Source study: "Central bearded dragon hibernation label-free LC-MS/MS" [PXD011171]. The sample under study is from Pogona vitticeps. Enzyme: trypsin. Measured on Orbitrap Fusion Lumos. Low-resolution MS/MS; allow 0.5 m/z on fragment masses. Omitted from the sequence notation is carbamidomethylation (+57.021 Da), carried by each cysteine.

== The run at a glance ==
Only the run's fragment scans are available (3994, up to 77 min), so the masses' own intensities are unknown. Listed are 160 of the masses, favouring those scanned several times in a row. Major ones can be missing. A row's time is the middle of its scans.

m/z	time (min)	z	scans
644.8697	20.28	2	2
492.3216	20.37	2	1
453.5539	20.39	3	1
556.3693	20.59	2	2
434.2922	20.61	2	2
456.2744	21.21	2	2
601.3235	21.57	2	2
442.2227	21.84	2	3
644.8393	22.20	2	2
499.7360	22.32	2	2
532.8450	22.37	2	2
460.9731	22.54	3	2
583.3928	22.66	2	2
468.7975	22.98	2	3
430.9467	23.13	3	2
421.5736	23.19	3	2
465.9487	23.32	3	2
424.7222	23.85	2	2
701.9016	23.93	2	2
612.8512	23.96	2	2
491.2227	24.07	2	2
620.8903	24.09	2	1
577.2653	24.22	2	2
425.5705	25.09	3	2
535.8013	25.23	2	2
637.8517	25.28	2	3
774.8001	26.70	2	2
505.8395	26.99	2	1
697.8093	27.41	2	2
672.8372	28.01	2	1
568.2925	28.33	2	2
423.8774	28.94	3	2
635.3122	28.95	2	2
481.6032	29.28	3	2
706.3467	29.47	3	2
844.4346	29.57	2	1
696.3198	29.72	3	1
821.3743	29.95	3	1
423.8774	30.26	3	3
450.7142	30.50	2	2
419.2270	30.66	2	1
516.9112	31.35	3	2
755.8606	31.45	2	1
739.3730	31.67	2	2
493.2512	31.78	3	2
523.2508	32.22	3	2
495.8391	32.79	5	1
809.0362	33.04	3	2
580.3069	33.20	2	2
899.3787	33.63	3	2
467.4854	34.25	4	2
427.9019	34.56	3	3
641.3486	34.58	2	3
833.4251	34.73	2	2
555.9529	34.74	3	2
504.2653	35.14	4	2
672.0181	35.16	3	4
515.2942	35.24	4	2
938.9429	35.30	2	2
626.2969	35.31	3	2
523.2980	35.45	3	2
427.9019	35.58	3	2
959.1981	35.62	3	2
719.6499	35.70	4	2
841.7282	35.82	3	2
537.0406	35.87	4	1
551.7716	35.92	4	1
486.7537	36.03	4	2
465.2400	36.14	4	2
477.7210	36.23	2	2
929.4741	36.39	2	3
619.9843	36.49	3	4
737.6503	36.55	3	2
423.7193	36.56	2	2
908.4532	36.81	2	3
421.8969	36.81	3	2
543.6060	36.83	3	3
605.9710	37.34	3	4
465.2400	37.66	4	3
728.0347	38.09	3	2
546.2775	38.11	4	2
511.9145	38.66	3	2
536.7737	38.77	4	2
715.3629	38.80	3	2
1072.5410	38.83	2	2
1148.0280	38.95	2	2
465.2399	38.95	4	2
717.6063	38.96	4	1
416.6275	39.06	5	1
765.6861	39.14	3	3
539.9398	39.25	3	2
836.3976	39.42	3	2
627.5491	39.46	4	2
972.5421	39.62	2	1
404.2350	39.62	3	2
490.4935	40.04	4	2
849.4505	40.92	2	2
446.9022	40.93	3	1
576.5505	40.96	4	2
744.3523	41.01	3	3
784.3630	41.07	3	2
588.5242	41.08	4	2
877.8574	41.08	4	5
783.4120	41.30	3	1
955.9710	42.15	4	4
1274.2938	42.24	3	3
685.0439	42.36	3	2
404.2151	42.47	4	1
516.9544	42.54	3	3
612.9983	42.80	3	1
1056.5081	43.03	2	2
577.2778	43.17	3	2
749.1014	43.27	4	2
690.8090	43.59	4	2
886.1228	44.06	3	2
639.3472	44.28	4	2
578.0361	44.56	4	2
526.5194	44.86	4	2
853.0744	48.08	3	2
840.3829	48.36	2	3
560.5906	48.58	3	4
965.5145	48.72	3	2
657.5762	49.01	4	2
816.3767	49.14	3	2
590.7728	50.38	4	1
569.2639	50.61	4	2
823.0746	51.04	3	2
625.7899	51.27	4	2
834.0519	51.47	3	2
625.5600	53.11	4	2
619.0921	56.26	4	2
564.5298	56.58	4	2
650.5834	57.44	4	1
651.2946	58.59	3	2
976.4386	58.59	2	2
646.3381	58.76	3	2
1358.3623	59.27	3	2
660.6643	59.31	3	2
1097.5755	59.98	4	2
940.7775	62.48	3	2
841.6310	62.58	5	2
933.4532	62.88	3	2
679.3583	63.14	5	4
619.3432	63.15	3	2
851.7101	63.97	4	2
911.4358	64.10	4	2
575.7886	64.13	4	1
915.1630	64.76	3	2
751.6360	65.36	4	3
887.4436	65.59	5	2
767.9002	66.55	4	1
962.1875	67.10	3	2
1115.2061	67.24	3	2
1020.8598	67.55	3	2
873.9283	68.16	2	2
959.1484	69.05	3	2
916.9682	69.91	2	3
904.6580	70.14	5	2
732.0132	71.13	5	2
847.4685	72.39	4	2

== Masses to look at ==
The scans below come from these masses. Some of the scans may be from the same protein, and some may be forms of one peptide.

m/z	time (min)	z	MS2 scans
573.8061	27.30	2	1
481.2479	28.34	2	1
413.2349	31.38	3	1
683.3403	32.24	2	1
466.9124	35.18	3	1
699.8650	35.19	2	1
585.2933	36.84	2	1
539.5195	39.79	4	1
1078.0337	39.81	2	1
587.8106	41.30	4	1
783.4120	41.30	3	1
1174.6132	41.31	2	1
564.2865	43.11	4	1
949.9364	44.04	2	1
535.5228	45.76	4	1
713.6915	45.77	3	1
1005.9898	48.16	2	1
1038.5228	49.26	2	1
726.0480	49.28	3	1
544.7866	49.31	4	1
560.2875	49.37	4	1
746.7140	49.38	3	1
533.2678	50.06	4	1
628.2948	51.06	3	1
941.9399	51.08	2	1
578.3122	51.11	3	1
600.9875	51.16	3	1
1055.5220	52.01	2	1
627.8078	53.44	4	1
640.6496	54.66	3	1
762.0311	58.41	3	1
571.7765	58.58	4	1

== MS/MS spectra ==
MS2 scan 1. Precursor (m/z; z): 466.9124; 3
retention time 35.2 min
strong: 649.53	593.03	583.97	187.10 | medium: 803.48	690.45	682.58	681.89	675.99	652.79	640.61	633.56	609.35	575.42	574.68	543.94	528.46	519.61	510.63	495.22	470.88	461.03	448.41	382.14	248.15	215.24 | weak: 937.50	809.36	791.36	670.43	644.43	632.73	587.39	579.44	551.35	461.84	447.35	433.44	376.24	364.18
Candidates, best first:
1. TLEDHLNEAKTK (0.99)
Ions assigned:
y10^2+	593.03
a2	187.10
y10-18^2+	583.97
y11^2+	649.53
y8^2+	470.88
y6	690.45
y9^2+	528.46
y7	803.48
b2	215.24
y2	248.15
prec-18^3+	461.03
y11-18^2+	640.61
y4	447.35
y11^3+	433.44
y3	376.24

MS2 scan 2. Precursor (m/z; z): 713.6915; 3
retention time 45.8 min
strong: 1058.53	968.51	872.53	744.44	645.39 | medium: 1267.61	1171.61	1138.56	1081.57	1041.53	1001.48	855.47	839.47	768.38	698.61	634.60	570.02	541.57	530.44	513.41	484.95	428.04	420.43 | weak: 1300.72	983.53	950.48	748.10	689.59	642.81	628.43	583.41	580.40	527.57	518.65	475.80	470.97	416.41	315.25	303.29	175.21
Candidates, best first:
1. KKHADGMAELGEQVDNLQR (0.99)
Ions assigned:
y9	1058.53
y5	645.39
y6	744.44
y7	872.53
b9	968.51
b9^2+	484.95
y8	1001.48
y7-17	855.47
b10	1081.57
y10	1171.61
b10^2+	541.57
b12	1267.61
y9-17	1041.53
b8	839.47
b12^2+	634.60
b11^2+	570.02
b11	1138.56
b13^2+	698.61
b8^2+	420.43
b7	768.38
y4-17	513.41
y1	175.21
y17^3+ or y5-17	628.43
y2	303.29
y3	416.41
b9-18^2+	475.80
b5	580.40
b14^2+	748.10
b9-18	950.48
b13-18^2+	689.59
y11	1300.72

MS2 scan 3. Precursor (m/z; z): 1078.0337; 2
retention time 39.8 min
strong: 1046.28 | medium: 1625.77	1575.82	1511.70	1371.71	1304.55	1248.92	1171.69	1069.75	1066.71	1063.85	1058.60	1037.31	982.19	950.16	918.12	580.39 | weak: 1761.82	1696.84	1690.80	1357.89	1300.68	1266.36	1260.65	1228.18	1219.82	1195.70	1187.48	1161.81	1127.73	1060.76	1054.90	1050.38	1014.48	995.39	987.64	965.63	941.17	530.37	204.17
Compared with scan 2, the neutral mass is about 16.00 Da heavier. The peaks in common include that scan's b5, y9, y10 and y11.
Candidates, best first:
1. KKHADGM[Oxidation]AELGEQVDNLQR (0.99)
Ions assigned:
y17^2+	950.16
y9	1058.60
b17-18^2+	918.12
y14	1575.82
y10	1171.69
y12	1371.71
b15	1625.77
b5	580.39
b18-18^2+	982.19
y4	530.37
y15	1690.80
y17-18^2+	941.17
y18^2+	1014.48
y16	1761.82
y11	1300.68

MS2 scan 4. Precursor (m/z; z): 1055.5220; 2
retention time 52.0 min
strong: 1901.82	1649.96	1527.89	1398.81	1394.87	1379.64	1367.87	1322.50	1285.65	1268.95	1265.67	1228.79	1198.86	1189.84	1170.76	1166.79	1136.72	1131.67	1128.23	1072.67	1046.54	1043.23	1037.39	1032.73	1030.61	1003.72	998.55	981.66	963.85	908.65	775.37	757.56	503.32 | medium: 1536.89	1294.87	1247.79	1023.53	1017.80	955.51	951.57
Candidates, best first:
1. HADGMAELGEQVDNLQRVK (0.90)
Ions assigned:
prec-18^2+	1046.54
y11	1285.65
y12	1398.81
y13	1527.89
y10	1228.79
y17	1901.82
y6	757.56
y17^2+	951.57

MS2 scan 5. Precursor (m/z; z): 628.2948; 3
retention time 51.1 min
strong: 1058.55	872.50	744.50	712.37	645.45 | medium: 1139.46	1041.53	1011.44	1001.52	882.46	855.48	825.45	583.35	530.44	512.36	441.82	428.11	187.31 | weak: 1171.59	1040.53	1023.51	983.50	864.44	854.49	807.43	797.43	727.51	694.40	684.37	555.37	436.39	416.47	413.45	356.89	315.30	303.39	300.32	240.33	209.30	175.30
Relative to scan 4, the neutral mass is about 227.17 Da lighter. Shifted by that mass: scan 4's y6 to 530.44 (y4 here), y10 to 1001.52 (y8 here), y11 to 1058.55 (y9 here), y12 to 1171.59 (y10 here).
Candidates, best first:
1. HADGMAELGEQVDNLQR (0.99)
Ions assigned:
b7	712.37
y5	645.45
y6	744.50
y9	1058.55
y7	872.50
b8	825.45
b9	882.46
b6	583.35
y4	530.44
b10	1011.44
b11	1139.46
b5 or y4-18	512.36
y8	1001.52
y9-17	1041.53
b9^2+	441.82
y2	303.39
b8^2+	413.45
a7	684.37
y3	416.47
y10	1171.59
y1	175.30
b7^2+	356.89
b7-18	694.40
b8-18	807.43
y6-17	727.51
y9-18	1040.53
b2	209.30
a6	555.37

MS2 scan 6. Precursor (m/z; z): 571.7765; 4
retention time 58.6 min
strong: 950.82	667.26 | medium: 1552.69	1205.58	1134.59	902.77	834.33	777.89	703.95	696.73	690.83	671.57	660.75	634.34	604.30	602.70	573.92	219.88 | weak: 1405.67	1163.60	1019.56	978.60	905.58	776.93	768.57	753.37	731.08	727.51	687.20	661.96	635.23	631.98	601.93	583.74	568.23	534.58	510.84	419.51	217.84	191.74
Candidates, best first:
1. SEAPPHIFSIADNAYHDMLR (0.99)
Ions assigned:
y16^2+	950.82
y6	834.33
b13^2+	690.83
y5	671.57
y16^3+	634.34
y10	1205.58
y13	1552.69
y9	1134.59
y15^3+	601.93
y8	1019.56
y13^2+	776.93
y9^2+	568.23
y12	1405.67
y7	905.58
y4	534.58
y3	419.51

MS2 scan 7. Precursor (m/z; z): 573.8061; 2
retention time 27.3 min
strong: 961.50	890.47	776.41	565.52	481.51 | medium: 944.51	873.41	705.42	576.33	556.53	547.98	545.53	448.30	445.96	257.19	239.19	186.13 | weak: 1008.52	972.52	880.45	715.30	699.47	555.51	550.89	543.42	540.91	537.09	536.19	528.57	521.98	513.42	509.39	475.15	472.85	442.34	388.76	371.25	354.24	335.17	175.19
Candidates, best first:
1. GKANAEKLCR (0.99)
Ions assigned:
y8	961.50
y8^2+	481.51
y7	890.47
y6	776.41
y5	705.42
y8-17 or a9	944.51
y4	576.33
b2	186.13
y7^2+	445.96
y9^2+	545.53
y7-17	873.41
b3-18	239.19
y3	448.30
b3	257.19
b9	972.52
y2	335.17
y1	175.19
b5	442.34
b4-17	354.24
b7	699.47
b4	371.25
y6^2+	388.76

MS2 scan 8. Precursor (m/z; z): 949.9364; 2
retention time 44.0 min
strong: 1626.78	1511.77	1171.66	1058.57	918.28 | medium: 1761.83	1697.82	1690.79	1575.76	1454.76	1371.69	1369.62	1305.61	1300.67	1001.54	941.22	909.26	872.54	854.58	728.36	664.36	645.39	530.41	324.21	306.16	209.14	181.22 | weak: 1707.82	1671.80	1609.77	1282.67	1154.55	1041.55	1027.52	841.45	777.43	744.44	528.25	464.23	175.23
Compared with scan 5, the neutral mass is about 16.00 Da heavier. Shared peaks include that scan's y1, y4, y5, y6, y7, y8, y9 and y10. Shifted by that mass: that scan's b7 to 728.36, b8 to 841.45, b10 to 1027.52.
Candidates, best first:
1. HADGM[Oxidation]AELGEQVDNLQR (0.99)
Ions assigned:
y9	1058.57
y10	1171.66
y4	530.41
y12	1371.69
b2	209.14
y11	1300.67
y15	1690.79
prec-18^2+	941.22
y7	872.54
y14	1575.76
y7-18 or b16-17^2+	854.58
b13	1369.62
y16	1761.83
b3-18	306.16
y5	645.39
a2	181.22
y8	1001.54
b3	324.21
b7	728.36
b8	841.45
b16-17	1707.82
b5	528.25
y6	744.44
y10-17	1154.55
y9-17	1041.55
y1	175.23
b10	1027.52
y11-18	1282.67

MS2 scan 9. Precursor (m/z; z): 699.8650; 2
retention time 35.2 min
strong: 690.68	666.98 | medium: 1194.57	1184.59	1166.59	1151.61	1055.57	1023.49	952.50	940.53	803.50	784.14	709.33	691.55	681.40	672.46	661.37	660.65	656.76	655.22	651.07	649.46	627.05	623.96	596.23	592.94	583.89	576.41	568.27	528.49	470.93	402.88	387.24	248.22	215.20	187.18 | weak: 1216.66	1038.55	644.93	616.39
Same neutral mass as scan 1, in a different charge state and at about the same time. Shared peaks include scan 1's b2, y2, y7, y8^2+, y9^2+, y10^2+ and y11^2+.
Candidates, best first:
1. TLEDHLNEAKTK (0.99)
Ions assigned:
prec-18^2+	690.68
y10	1184.59
b9	1023.49
y10^2+	592.94
b10	1151.61
y7	803.50
y8	940.53
b8	952.50
a2	187.18
y9	1055.57
b5	596.23
y2	248.22
b11^2+	627.05
a6	681.40
y11^2+	649.46
y8^2+	470.93
b6	709.33
y9^2+	528.49
b2	215.20
a5	568.27
y5	576.41
y10-18	1166.59
y6-18	672.46
y9-17	1038.55

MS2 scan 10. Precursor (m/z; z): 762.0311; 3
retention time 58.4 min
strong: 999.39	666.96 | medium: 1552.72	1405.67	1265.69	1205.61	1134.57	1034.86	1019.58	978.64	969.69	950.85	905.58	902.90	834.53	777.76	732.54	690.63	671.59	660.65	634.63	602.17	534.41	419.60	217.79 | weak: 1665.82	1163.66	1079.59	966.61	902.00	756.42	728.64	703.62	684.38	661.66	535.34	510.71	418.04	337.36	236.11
The same neutral mass as scan 6, in a different charge state and at about the same time. The peaks in common include scan 6's y6, y7, y8, y9, y10, y12, y13 and y16^2+.
Candidates, best first:
1. SEAPPHIFSIADNAYHDMLR (0.99)
Ions assigned:
y17^2+ or b18^2+	999.39
y6	834.53
y16^2+	950.85
y5	671.59
y10	1205.61
y13	1552.72
y9	1134.57
b13^2+	690.63
y8	1019.58
y7	905.58
y12	1405.67
b7	732.54
y4	534.41
b12	1265.69
y18^2+	1034.86
prec-18^3+	756.42
y14	1665.82
b9	966.61
b10	1079.59
y12^2+	703.62
y6^2+	418.04
y15^2+	902.00

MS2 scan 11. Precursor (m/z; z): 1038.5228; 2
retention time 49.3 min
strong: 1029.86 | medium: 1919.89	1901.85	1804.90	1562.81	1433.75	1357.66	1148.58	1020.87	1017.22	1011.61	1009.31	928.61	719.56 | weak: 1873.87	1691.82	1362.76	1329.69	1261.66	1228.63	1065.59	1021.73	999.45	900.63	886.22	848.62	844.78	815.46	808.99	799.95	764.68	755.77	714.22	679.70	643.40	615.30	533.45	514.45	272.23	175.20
Candidates, best first:
1. RDLEEATLHYESTAATLR (0.99)
Ions assigned:
prec-18^2+	1029.86
y13	1433.75
y10	1148.58
y16	1804.90
y14	1562.81
b17	1901.85
b11	1357.66
y7	719.56
b8	928.61
y17	1919.89
y9	1011.61
a17	1873.87
b5	643.40
y12	1362.76
b9	1065.59
y11	1261.66
b11^2+	679.70
y1	175.20
b14-18^2+	799.95
a8	900.63
y8	848.62
b2	272.23
b9^2+	533.45
b14^2+	808.99
b10	1228.63
b7	815.46
a11	1329.69
y15	1691.82

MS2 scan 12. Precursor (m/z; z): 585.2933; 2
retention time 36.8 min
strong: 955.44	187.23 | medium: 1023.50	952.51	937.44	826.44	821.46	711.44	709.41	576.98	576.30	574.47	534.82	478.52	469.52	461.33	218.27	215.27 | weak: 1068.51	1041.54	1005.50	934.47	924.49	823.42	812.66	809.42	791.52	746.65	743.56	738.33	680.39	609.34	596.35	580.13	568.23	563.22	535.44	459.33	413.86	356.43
Against scan 1, this peptide measures about 229.14 Da lighter. Shared peaks include scan 1's b2. Moved by the same mass, divided by the ion's charge: that scan's y4 to 218.27 (y2 here), y6 to 461.33 (y4 here), y7 to 574.47 (y5 here), y8^2+ to 356.43 (y6^2+ here), y9^2+ to 413.86 (y7^2+ here).
Candidates, best first:
1. TLEDHLNEAK (0.99)
Ions assigned:
y8	955.44
a2	187.23
b8	952.51
y7	826.44
y8^2+	478.52
y9^2+	534.82
y6	711.44
b9	1023.50
b2	215.27
y8-18^2+	469.52
y2	218.27
y8-18	937.44
y5	574.47
prec-18^2+	576.30
y4	461.33
b6	709.41
y7-17	809.42
b7	823.42
b5	596.35
y7^2+	413.86
a8	924.49
y6^2+	356.43
b8-18	934.47
b9-18	1005.50
y9	1068.51
b4	459.33

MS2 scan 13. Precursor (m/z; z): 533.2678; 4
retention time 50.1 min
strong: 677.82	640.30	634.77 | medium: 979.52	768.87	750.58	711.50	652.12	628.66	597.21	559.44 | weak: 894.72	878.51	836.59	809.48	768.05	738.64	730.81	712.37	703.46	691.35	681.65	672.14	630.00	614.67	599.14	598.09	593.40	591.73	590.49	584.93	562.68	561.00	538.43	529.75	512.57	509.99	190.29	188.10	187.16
Candidates, best first:
1. TLEDHLNEAKTKVDEMTR (0.90)
Ions assigned:
y6	750.58
y12^2+	711.50
y8	979.52
y13^2+	768.05
y7	878.51
a2	187.16
y14^2+	836.59

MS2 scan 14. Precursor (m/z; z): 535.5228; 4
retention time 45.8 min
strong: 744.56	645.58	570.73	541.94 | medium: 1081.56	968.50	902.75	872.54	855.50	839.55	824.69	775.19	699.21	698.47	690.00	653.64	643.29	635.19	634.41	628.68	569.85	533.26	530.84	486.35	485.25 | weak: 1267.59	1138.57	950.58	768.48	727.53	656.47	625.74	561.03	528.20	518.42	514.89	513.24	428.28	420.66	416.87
Same neutral mass as scan 2, in a different charge state and at about the same time. Recurring here: scan 2's b11, b11^2+, b12, b12^2+, b13^2+, y5, y6 and y7.
Candidates, best first:
1. KKHADGMAELGEQVDNLQR (0.99)
Ions assigned:
y5	645.58
y6	744.56
b12^2+	634.41
b13^2+	698.47
b11^2+	569.85
b9	968.50
y7-17	855.50
y7	872.54
y17^3+	628.68
b10	1081.56
b8	839.55
b12-18^2+ or b12-17^2+	625.74
b11	1138.57
b11-18^2+	561.03
b12	1267.59
y6-17	727.53
b8^2+	420.66
b7	768.48
b9-18	950.58

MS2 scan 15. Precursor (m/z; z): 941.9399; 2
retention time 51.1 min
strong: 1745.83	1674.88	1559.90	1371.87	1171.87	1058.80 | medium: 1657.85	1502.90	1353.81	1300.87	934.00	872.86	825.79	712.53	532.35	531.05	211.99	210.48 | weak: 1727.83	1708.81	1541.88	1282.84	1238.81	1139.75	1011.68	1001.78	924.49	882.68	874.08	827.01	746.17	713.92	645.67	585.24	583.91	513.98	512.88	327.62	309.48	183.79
Same neutral mass as scan 5, in a different charge state and at about the same time. Shared peaks include scan 5's b9, b10, b11, y5, y7, y8, y9 and y10.
Candidates, best first:
1. HADGMAELGEQVDNLQR (0.99)
Ions assigned:
y15	1674.88
y14	1559.90
y12	1371.87
y9	1058.80
y16	1745.83
y10	1171.87
y11	1300.87
y7	872.86
b13	1353.81
y13	1502.90
b7	712.53
y8	1001.78
b10	1011.68
y11-18	1282.84
b11	1139.75
y5	645.67
b12	1238.81
y14-18	1541.88
b9	882.68

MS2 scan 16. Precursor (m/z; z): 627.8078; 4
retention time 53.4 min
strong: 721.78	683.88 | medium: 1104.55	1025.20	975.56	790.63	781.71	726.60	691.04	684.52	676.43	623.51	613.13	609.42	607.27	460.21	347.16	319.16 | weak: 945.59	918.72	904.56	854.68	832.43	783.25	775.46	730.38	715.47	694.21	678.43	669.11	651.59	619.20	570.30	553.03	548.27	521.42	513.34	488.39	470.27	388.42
Candidates, best first:
1. CWIPDEKQAYIEAEVKESAGGK (0.99)
Ions assigned:
y19^3+	683.88
y20^3+	721.78
b2	347.16
a2	319.16
y17^3+	613.13
y14^2+	726.60
b3	460.21
prec-18^4+	623.51
y10	975.56
y15^2+	790.63
y13^2+	691.04
y11	1104.55
y7	676.43
y19^2+	1025.20
y12^2+	609.42
y10^2+	488.39
b6-18	783.25
y9	904.56
y11^2+	553.03
y8	775.46
y18^3+	651.59
y8^2+	388.42
y16^2+	854.68
y6	548.27

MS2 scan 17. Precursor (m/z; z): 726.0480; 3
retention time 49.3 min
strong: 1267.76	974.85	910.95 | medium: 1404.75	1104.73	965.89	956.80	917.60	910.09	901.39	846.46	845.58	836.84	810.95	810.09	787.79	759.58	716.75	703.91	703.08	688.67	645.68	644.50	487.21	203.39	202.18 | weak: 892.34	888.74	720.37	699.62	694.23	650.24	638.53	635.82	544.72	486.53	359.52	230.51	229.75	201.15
Candidates, best first:
1. DLEEATLHYESTAATLRKK (0.99)
Ions assigned:
y17^2+	974.85
y11	1267.76
y16^2+	910.09
y12^2+	703.08
y10	1104.73
y16-18^2+ or y16-17^2+	901.39
y15^2+	845.58
y12	1404.75
y6	716.75
y5	645.68
y13^2+	759.58
y7	787.79
y14^2+	810.09
b4	487.21
y8	888.74
b11-18^2+	635.82
y17^3+	650.24
y12-18^2+	694.23
y6-17	699.62
prec-18^3+	720.37
a2	201.15

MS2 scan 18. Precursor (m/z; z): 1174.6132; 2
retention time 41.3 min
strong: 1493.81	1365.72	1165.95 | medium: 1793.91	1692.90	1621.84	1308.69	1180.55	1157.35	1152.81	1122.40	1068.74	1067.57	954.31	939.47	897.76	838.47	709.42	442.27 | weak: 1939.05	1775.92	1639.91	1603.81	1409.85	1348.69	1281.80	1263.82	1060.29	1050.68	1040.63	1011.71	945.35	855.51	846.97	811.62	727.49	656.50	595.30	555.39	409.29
Candidates, best first:
1. LVNDLTAQKGKLQTENGEYAR (0.99)
Ions assigned:
y12	1365.72
prec-18^2+	1165.95
y13	1493.81
y19^2+	1068.74
y10	1180.55
y17^2+	954.31
y14	1621.84
y15	1692.90
y16	1793.91
y9	1067.57
y8	939.47
b7-18 or y6	709.42
y11	1308.69
y16^2+	897.76
b4	442.27
b8-17 or y7	838.47
b12	1281.80
b13	1409.85
y14-18	1603.81
y18^2+	1011.71
y5	595.30
b8	855.51
b10	1040.63
b15	1639.91
y15^2+	846.97
b6	656.50
y3	409.29
b7	727.49
y12-17	1348.69
b12-18	1263.82
y16-18	1775.92
b5	555.39

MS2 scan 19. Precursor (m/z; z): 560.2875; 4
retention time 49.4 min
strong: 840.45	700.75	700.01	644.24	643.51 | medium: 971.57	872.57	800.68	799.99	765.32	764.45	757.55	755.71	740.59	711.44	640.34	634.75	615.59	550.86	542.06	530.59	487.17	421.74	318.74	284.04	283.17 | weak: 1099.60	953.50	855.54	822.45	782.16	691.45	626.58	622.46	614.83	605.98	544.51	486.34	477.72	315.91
Candidates, best first:
1. KHADGMAELGEQVDNLQRVK (0.99)
Ions assigned:
y5	643.51
b8	840.45
y12^2+	700.01
y13^2+	764.45
y7	872.57
b7	711.44
b6	640.34
y6	757.55
y13-18^2+	755.71
y8	971.57
y14^2+	799.99
y6-17	740.59
y9	1099.60
b9	953.50
y10-18^2+	605.98
y10^2+	614.83
y5-17	626.58
y8^2+	486.34
b6-18	622.46
b8-18	822.45

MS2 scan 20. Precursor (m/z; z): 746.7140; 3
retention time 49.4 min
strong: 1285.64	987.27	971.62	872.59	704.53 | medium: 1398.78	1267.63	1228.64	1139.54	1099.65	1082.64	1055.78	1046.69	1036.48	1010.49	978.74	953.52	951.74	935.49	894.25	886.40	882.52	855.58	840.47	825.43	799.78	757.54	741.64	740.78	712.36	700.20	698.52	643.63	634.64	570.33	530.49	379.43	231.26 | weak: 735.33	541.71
Same neutral mass as scan 19, in a different charge state and at about the same time. The peaks in common include that scan's b8, b9, y6, y7, y8, y9 and y12^2+.
Candidates, best first:
1. KHADGMAELGEQVDNLQRVK (0.99)
Ions assigned:
y18^2+	987.27
y7	872.59
y11	1285.64
y8	971.62
y17^2+	951.74
y6	757.54
y19^2+	1055.78
y16^2+	894.25
y9	1099.65
b8	840.47
b11	1139.54
prec-18^3+	740.78
b9	953.52
b12	1267.63
y11^2+	643.63
b10	1010.49
y12	1398.78
y4	530.49
b12^2+ or y11-18^2+	634.64
y9-17	1082.64
y6^2+	379.43
y12^2+	700.20
y10	1228.64
b19^2+ or y19-18^2+	1046.69
b11^2+	570.33
b9-18	935.49

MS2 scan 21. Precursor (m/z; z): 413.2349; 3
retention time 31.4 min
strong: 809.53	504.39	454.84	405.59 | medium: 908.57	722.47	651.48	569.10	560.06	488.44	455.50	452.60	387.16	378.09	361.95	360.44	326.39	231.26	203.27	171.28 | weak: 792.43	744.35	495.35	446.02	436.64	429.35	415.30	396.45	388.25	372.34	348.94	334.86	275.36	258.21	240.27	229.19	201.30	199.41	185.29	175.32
Candidates, best first:
1. TEVVSAYKGKR (0.99)
Ions assigned:
y7	809.53
y7^2+	405.59
y9^2+	504.39
y8^2+	454.84
a2	203.27
b2	231.26
y5	651.48
y6	722.47
y10^2+	569.10
y8	908.57
y10-18^2+	560.06
y3	360.44
y4	488.44
y6^2+	361.95
y5^2+	326.39
y1	175.32
y8-18^2+	446.02
b4	429.35
y9-18^2+	495.35
y7-18^2+	396.45

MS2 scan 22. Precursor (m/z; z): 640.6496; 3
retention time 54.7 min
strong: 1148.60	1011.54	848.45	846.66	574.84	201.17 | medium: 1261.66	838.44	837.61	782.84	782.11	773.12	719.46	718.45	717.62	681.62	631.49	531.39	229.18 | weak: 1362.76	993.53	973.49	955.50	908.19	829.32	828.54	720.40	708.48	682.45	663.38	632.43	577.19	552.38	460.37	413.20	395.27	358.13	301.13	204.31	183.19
Compared with scan 11, this peptide measures about 156.10 Da lighter. The peaks in common include that scan's y7, y8, y9, y10, y11 and y12.
Candidates, best first:
1. DLEEATLHYESTAATLR (0.99)
Ions assigned:
y9	1011.54
y15^2+	846.66
a2	201.17
y10	1148.60
y8	848.45
y10^2+	574.84
y15-18^2+	837.61
y14^2+	782.11
y13^2+	717.62
y14-18^2+	773.12
b2	229.18
y12^2+	681.62
y11^2+	631.49
y7	719.46
y11	1261.66
y5	531.39
y4	460.37
y7 M+1	720.40
b3	358.13
y9-18	993.53
y13-18^2+	708.48
y12	1362.76

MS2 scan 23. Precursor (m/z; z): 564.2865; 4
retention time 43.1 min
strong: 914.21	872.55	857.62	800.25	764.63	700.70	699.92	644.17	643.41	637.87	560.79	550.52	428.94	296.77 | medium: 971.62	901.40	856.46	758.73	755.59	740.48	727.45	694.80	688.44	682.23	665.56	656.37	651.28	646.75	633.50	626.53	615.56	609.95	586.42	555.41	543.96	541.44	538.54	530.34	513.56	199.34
Against scan 19, the neutral mass is about 16.00 Da heavier. Shared peaks include scan 19's y7, y8, y12^2+, y13^2+ and y14^2+. Shifted by that mass: scan 19's b6 to 656.37, b7 to 727.45, b8 to 856.46.
Candidates, best first:
1. KHADGM[Oxidation]AELGEQVDNLQRVK (0.90)
Ions assigned:
y5 or y11^2+	643.41
y12^2+	699.92
y14^2+	800.25
y7	872.55
y13^2+	764.63
b8^2+ or b12^3+	428.94
y9^2+	550.52
y4	530.34
b7	727.45
b8	856.46
y5-17	626.53
y8	971.62
b6	656.37
b12-18^2+	633.50
y6-17 or b14-18^2+	740.48

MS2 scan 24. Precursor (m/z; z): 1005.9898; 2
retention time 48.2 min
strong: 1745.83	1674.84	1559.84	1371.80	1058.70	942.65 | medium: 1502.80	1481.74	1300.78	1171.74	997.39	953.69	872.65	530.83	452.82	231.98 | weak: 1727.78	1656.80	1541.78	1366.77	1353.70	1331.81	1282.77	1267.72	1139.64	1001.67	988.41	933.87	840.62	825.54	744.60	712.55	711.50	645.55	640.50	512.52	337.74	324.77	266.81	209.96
Against scan 2, this peptide measures about 128.09 Da lighter. The peaks in common include scan 2's y5, y6, y7, y8, y9, y10 and y11. Moved by the same mass: scan 2's b7 to 640.50 (b6 here), b8 to 711.50 (b7 here), b9 to 840.62 (b8 here), b10 to 953.69 (b9 here), b12 to 1139.64 (b11 here).
Candidates, best first:
1. KHADGMAELGEQVDNLQR (0.99)
Ions assigned:
y16	1745.83
y14	1559.84
y15	1674.84
y12	1371.80
y9	1058.70
y10	1171.74
y11	1300.78
prec-18^2+	997.39
y13	1502.80
y7	872.65
b9	953.69
b14	1481.74
b8	840.62
b7	711.50
y16-18	1727.78
y8	1001.67
b6	640.50
y15-18	1656.80
y5	645.55
b11	1139.64
y4-18	512.52
y11-18	1282.77
y12-18	1353.70
y6	744.60
y14-18	1541.78
b12	1267.72
b7 M+1	712.55
b13	1366.77

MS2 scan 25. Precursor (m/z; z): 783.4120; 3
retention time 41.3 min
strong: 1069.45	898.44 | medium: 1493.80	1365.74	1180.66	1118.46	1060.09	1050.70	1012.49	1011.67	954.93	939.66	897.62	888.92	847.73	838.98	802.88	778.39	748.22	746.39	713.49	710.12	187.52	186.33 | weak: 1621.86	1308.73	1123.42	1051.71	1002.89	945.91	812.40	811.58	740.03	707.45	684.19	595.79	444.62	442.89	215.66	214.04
Same neutral mass as scan 18, at another charge and at about the same time. Shared peaks include scan 18's y8, y10, y11, y12, y13, y14 and y18^2+.
Candidates, best first:
1. LVNDLTAQKGKLQTENGEYAR (0.98)
Ions assigned:
y12	1365.74
y8	939.66
y10	1180.66
y18^2+	1011.67
y20^2+	1118.46
y13	1493.80
y14-18^2+ or y14-17^2+	802.88
y16-18^2+ or y16-17^2+	888.92
y14^2+ or b15-18^2+	811.58
y11	1308.73
y14	1621.86

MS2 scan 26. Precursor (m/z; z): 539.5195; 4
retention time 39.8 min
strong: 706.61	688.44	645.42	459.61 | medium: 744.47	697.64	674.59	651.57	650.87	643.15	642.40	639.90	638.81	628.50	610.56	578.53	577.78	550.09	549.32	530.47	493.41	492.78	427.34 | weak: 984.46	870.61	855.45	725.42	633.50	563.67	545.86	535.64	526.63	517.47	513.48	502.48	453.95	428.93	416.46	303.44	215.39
Compared with scan 14, this peptide measures about 15.99 Da heavier. The peaks in common include that scan's y5 and y6. Moved by the same mass, divided by the ion's charge: that scan's b13^2+ to 706.61.
Candidates, best first:
1. KKHADGM[Oxidation]AELGEQVDNLQR (0.98)
Ions assigned:
y5	645.42
b13^2+	706.61
y6	744.47
y4	530.47
b10^2+	549.32
y11^2+	650.87
b9^2+	492.78
b13-18^2+	697.64
b12-18^2+	633.50
y3	416.46
y2	303.44
y4-17	513.48
b16^2+	870.61

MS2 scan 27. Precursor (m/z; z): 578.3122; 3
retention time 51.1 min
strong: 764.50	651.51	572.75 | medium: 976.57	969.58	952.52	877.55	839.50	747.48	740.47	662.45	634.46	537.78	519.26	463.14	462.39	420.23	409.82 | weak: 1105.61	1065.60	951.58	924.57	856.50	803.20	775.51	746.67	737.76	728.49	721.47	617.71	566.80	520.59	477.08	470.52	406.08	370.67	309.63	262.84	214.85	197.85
Candidates, best first:
1. QLEEKEVLINQFSR (0.99)
Ions assigned:
y5	651.51
y6	764.50
prec-18^3+	572.75
y7	877.55
b6-17	740.47
b8	969.58
y6-17	747.48
y8	976.57
y4-18	519.26
b7	856.50
y12^2+	746.67
y9	1105.61
y10^2+	617.71
b8-18	951.58
b9-17	1065.60
y13^2+	803.20

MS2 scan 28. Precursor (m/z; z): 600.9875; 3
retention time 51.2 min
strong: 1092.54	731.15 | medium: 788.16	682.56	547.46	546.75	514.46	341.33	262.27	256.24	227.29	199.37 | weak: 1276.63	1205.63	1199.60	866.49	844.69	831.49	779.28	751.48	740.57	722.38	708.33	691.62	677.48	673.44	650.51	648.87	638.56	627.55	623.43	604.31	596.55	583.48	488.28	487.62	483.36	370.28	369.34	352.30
Candidates, best first:
1. ILNPSAIPEDKFVDSR (0.99)
Ions assigned:
y9	1092.54
y13^2+	731.15
y14^2+	788.16
a2	199.37
y2	262.27
b2	227.29
b3	341.33
y9^2+	546.75
y12^2+	682.56
y10	1205.63
y6	751.48
y5	623.43
y15^2+	844.69
y11	1276.63
y7	866.49
y12-18^2+	673.44
b6	596.55

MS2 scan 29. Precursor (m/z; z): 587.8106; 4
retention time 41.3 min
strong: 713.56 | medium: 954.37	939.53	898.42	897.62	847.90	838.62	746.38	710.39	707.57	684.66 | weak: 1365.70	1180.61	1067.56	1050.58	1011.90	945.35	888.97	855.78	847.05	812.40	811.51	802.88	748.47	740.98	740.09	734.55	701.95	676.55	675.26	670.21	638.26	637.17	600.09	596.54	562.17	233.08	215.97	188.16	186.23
The same neutral mass as scan 25, in a different charge state and at about the same time. The peaks in common include scan 25's y8, y10 and y12.
Candidates, best first:
1. LVNDLTAQKGKLQTENGEYAR (0.99)
Ions assigned:
y8	939.53
y17^2+	954.37
b7-17	710.39
y9	1067.56
y15^2+	847.05
y10	1180.61
y12	1365.70
y9-17	1050.58

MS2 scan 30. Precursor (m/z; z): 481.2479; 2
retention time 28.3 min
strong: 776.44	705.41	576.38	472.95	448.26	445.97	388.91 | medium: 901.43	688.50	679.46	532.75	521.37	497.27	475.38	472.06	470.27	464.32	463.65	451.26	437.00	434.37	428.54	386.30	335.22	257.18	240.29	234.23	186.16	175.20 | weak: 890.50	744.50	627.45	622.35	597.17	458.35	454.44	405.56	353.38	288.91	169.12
Against scan 7, this peptide measures about 185.12 Da lighter. Recurring here: that scan's y2, y3, y4, y5, y6, y6^2+, y7 and y7^2+. Shifted by that mass: that scan's b4 to 186.16 (b2 here), b5 to 257.18 (b3 here).
Candidates, best first:
1. ANAEKLCR (0.99)
Ions assigned:
y6	776.44
y7^2+	445.97
y4	576.38
y5	705.41
y6^2+	388.91
y3	448.26
b2	186.16
b3	257.18
y2	335.22
y1	175.20
b4	386.30
b5-17	497.27
y4^2+	288.91
b2-17	169.12
b6	627.45
y7	890.50
y5^2+	353.38

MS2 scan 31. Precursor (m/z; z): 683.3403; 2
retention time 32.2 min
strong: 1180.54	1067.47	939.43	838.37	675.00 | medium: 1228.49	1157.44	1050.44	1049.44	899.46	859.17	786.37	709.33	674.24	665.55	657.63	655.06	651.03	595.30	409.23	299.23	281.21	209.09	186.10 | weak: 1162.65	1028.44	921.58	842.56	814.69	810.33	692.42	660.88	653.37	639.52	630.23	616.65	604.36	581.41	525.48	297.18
Compared with scan 18, this peptide measures about 982.55 Da lighter. Shared peaks include scan 18's y5, y8, y9 and y10. Moved by the same mass: scan 18's b12 to 299.23 (b3 here).
Candidates, best first:
1. GKLQTENGEYAR (0.99)
Ions assigned:
y8	939.43
y9	1067.47
y10	1180.54
y7	838.37
y9-18	1049.44
prec-18^2+	674.24
y6	709.33
b2	186.10
y5	595.30
b3	299.23
y11^2+	655.06
b3-18	281.21
y3 or b4-18	409.23
y9-18^2+	525.48
y10-18	1162.65
b8-18	810.33
b6-18	639.52

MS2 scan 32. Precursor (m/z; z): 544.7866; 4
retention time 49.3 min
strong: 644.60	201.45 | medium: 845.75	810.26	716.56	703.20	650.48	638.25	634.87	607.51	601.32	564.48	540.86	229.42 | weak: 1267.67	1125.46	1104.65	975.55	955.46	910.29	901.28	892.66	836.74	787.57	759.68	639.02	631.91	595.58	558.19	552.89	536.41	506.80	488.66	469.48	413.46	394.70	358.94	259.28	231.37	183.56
Same neutral mass as scan 17, in a different charge state and at about the same time. Shared peaks include that scan's y10, y11, y12^2+, y13^2+, y14^2+, y15^2+, y16^2+ and y17^3+.
Candidates, best first:
1. DLEEATLHYESTAATLRKK (0.99)
Ions assigned:
b11^2+	644.60
a2	201.45
y17^3+	650.48
b10^2+	601.32
y12^2+	703.20
y15^2+	845.75
y6	716.56
y14^2+	810.26
y13^2+	759.68
y7	787.57
y16-18^2+	901.28
y16^2+	910.29
y15-18^2+	836.74
b5	558.19
y13^3+	506.80
y9	975.55
y9^2+	488.66
y6^2+	358.94
y10^2+	552.89
y10	1104.65
y11	1267.67
y3-18	413.46

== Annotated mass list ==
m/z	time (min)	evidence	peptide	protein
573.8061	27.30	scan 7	GKANAEKLCR	MYH15
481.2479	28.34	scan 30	ANAEKLCR	MYH15
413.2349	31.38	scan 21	TEVVSAYKGKR	MYH15
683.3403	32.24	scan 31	GKLQTENGEYAR	MYH15
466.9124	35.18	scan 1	TLEDHLNEAKTK	MYH15
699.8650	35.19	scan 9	TLEDHLNEAKTK	MYH15
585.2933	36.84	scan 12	TLEDHLNEAK	MYH15
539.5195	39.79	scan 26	KKHADGM[Oxidation]AELGEQVDNLQR	MYH15
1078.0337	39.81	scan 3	KKHADGM[Oxidation]AELGEQVDNLQR	MYH15
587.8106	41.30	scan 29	LVNDLTAQKGKLQTENGEYAR	MYH15
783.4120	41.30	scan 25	LVNDLTAQKGKLQTENGEYAR	MYH15
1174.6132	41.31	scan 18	LVNDLTAQKGKLQTENGEYAR	MYH15
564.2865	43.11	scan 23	KHADGM[Oxidation]AELGEQVDNLQRVK	MYH15
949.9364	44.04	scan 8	HADGM[Oxidation]AELGEQVDNLQR	MYH15
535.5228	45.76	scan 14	KKHADGMAELGEQVDNLQR	MYH15
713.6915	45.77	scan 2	KKHADGMAELGEQVDNLQR	MYH15
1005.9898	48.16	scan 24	KHADGMAELGEQVDNLQR	MYH15
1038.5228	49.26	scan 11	RDLEEATLHYESTAATLR	MYH15
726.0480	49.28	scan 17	DLEEATLHYESTAATLRKK	MYH15
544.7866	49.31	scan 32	DLEEATLHYESTAATLRKK	MYH15
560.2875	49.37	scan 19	KHADGMAELGEQVDNLQRVK	MYH15
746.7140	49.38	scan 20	KHADGMAELGEQVDNLQRVK	MYH15
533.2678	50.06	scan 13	TLEDHLNEAKTKVDEMTR	MYH15
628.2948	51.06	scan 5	HADGMAELGEQVDNLQR	MYH15
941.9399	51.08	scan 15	HADGMAELGEQVDNLQR	MYH15
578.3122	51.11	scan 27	QLEEKEVLINQFSR	MYH15
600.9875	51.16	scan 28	ILNPSAIPEDKFVDSR	MYH15
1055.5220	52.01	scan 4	HADGMAELGEQVDNLQRVK	MYH15
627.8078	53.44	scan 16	CWIPDEKQAYIEAEVKESAGGK	MYH15
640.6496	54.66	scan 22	DLEEATLHYESTAATLR	MYH15
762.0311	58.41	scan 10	SEAPPHIFSIADNAYHDMLR	MYH15
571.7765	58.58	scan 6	SEAPPHIFSIADNAYHDMLR	MYH15

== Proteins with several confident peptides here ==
- Scans 1, 2, 3, 4, 5, 6, 7, 8, 9, 10, 11, 12, 13, 14, 15, 16, 17, 18, 19, 20, 21, 22, 23, 24, 25, 26, 27, 28, 29, 30, 31 and 32: 20 peptides of Myosin-15 isoform X1 (MYH15, A0ABM5FX89). These scans cover residues 35-56, 134-144, 146-165, 724-739, 1176-1214 and 1241-1303 of its 1963 residues.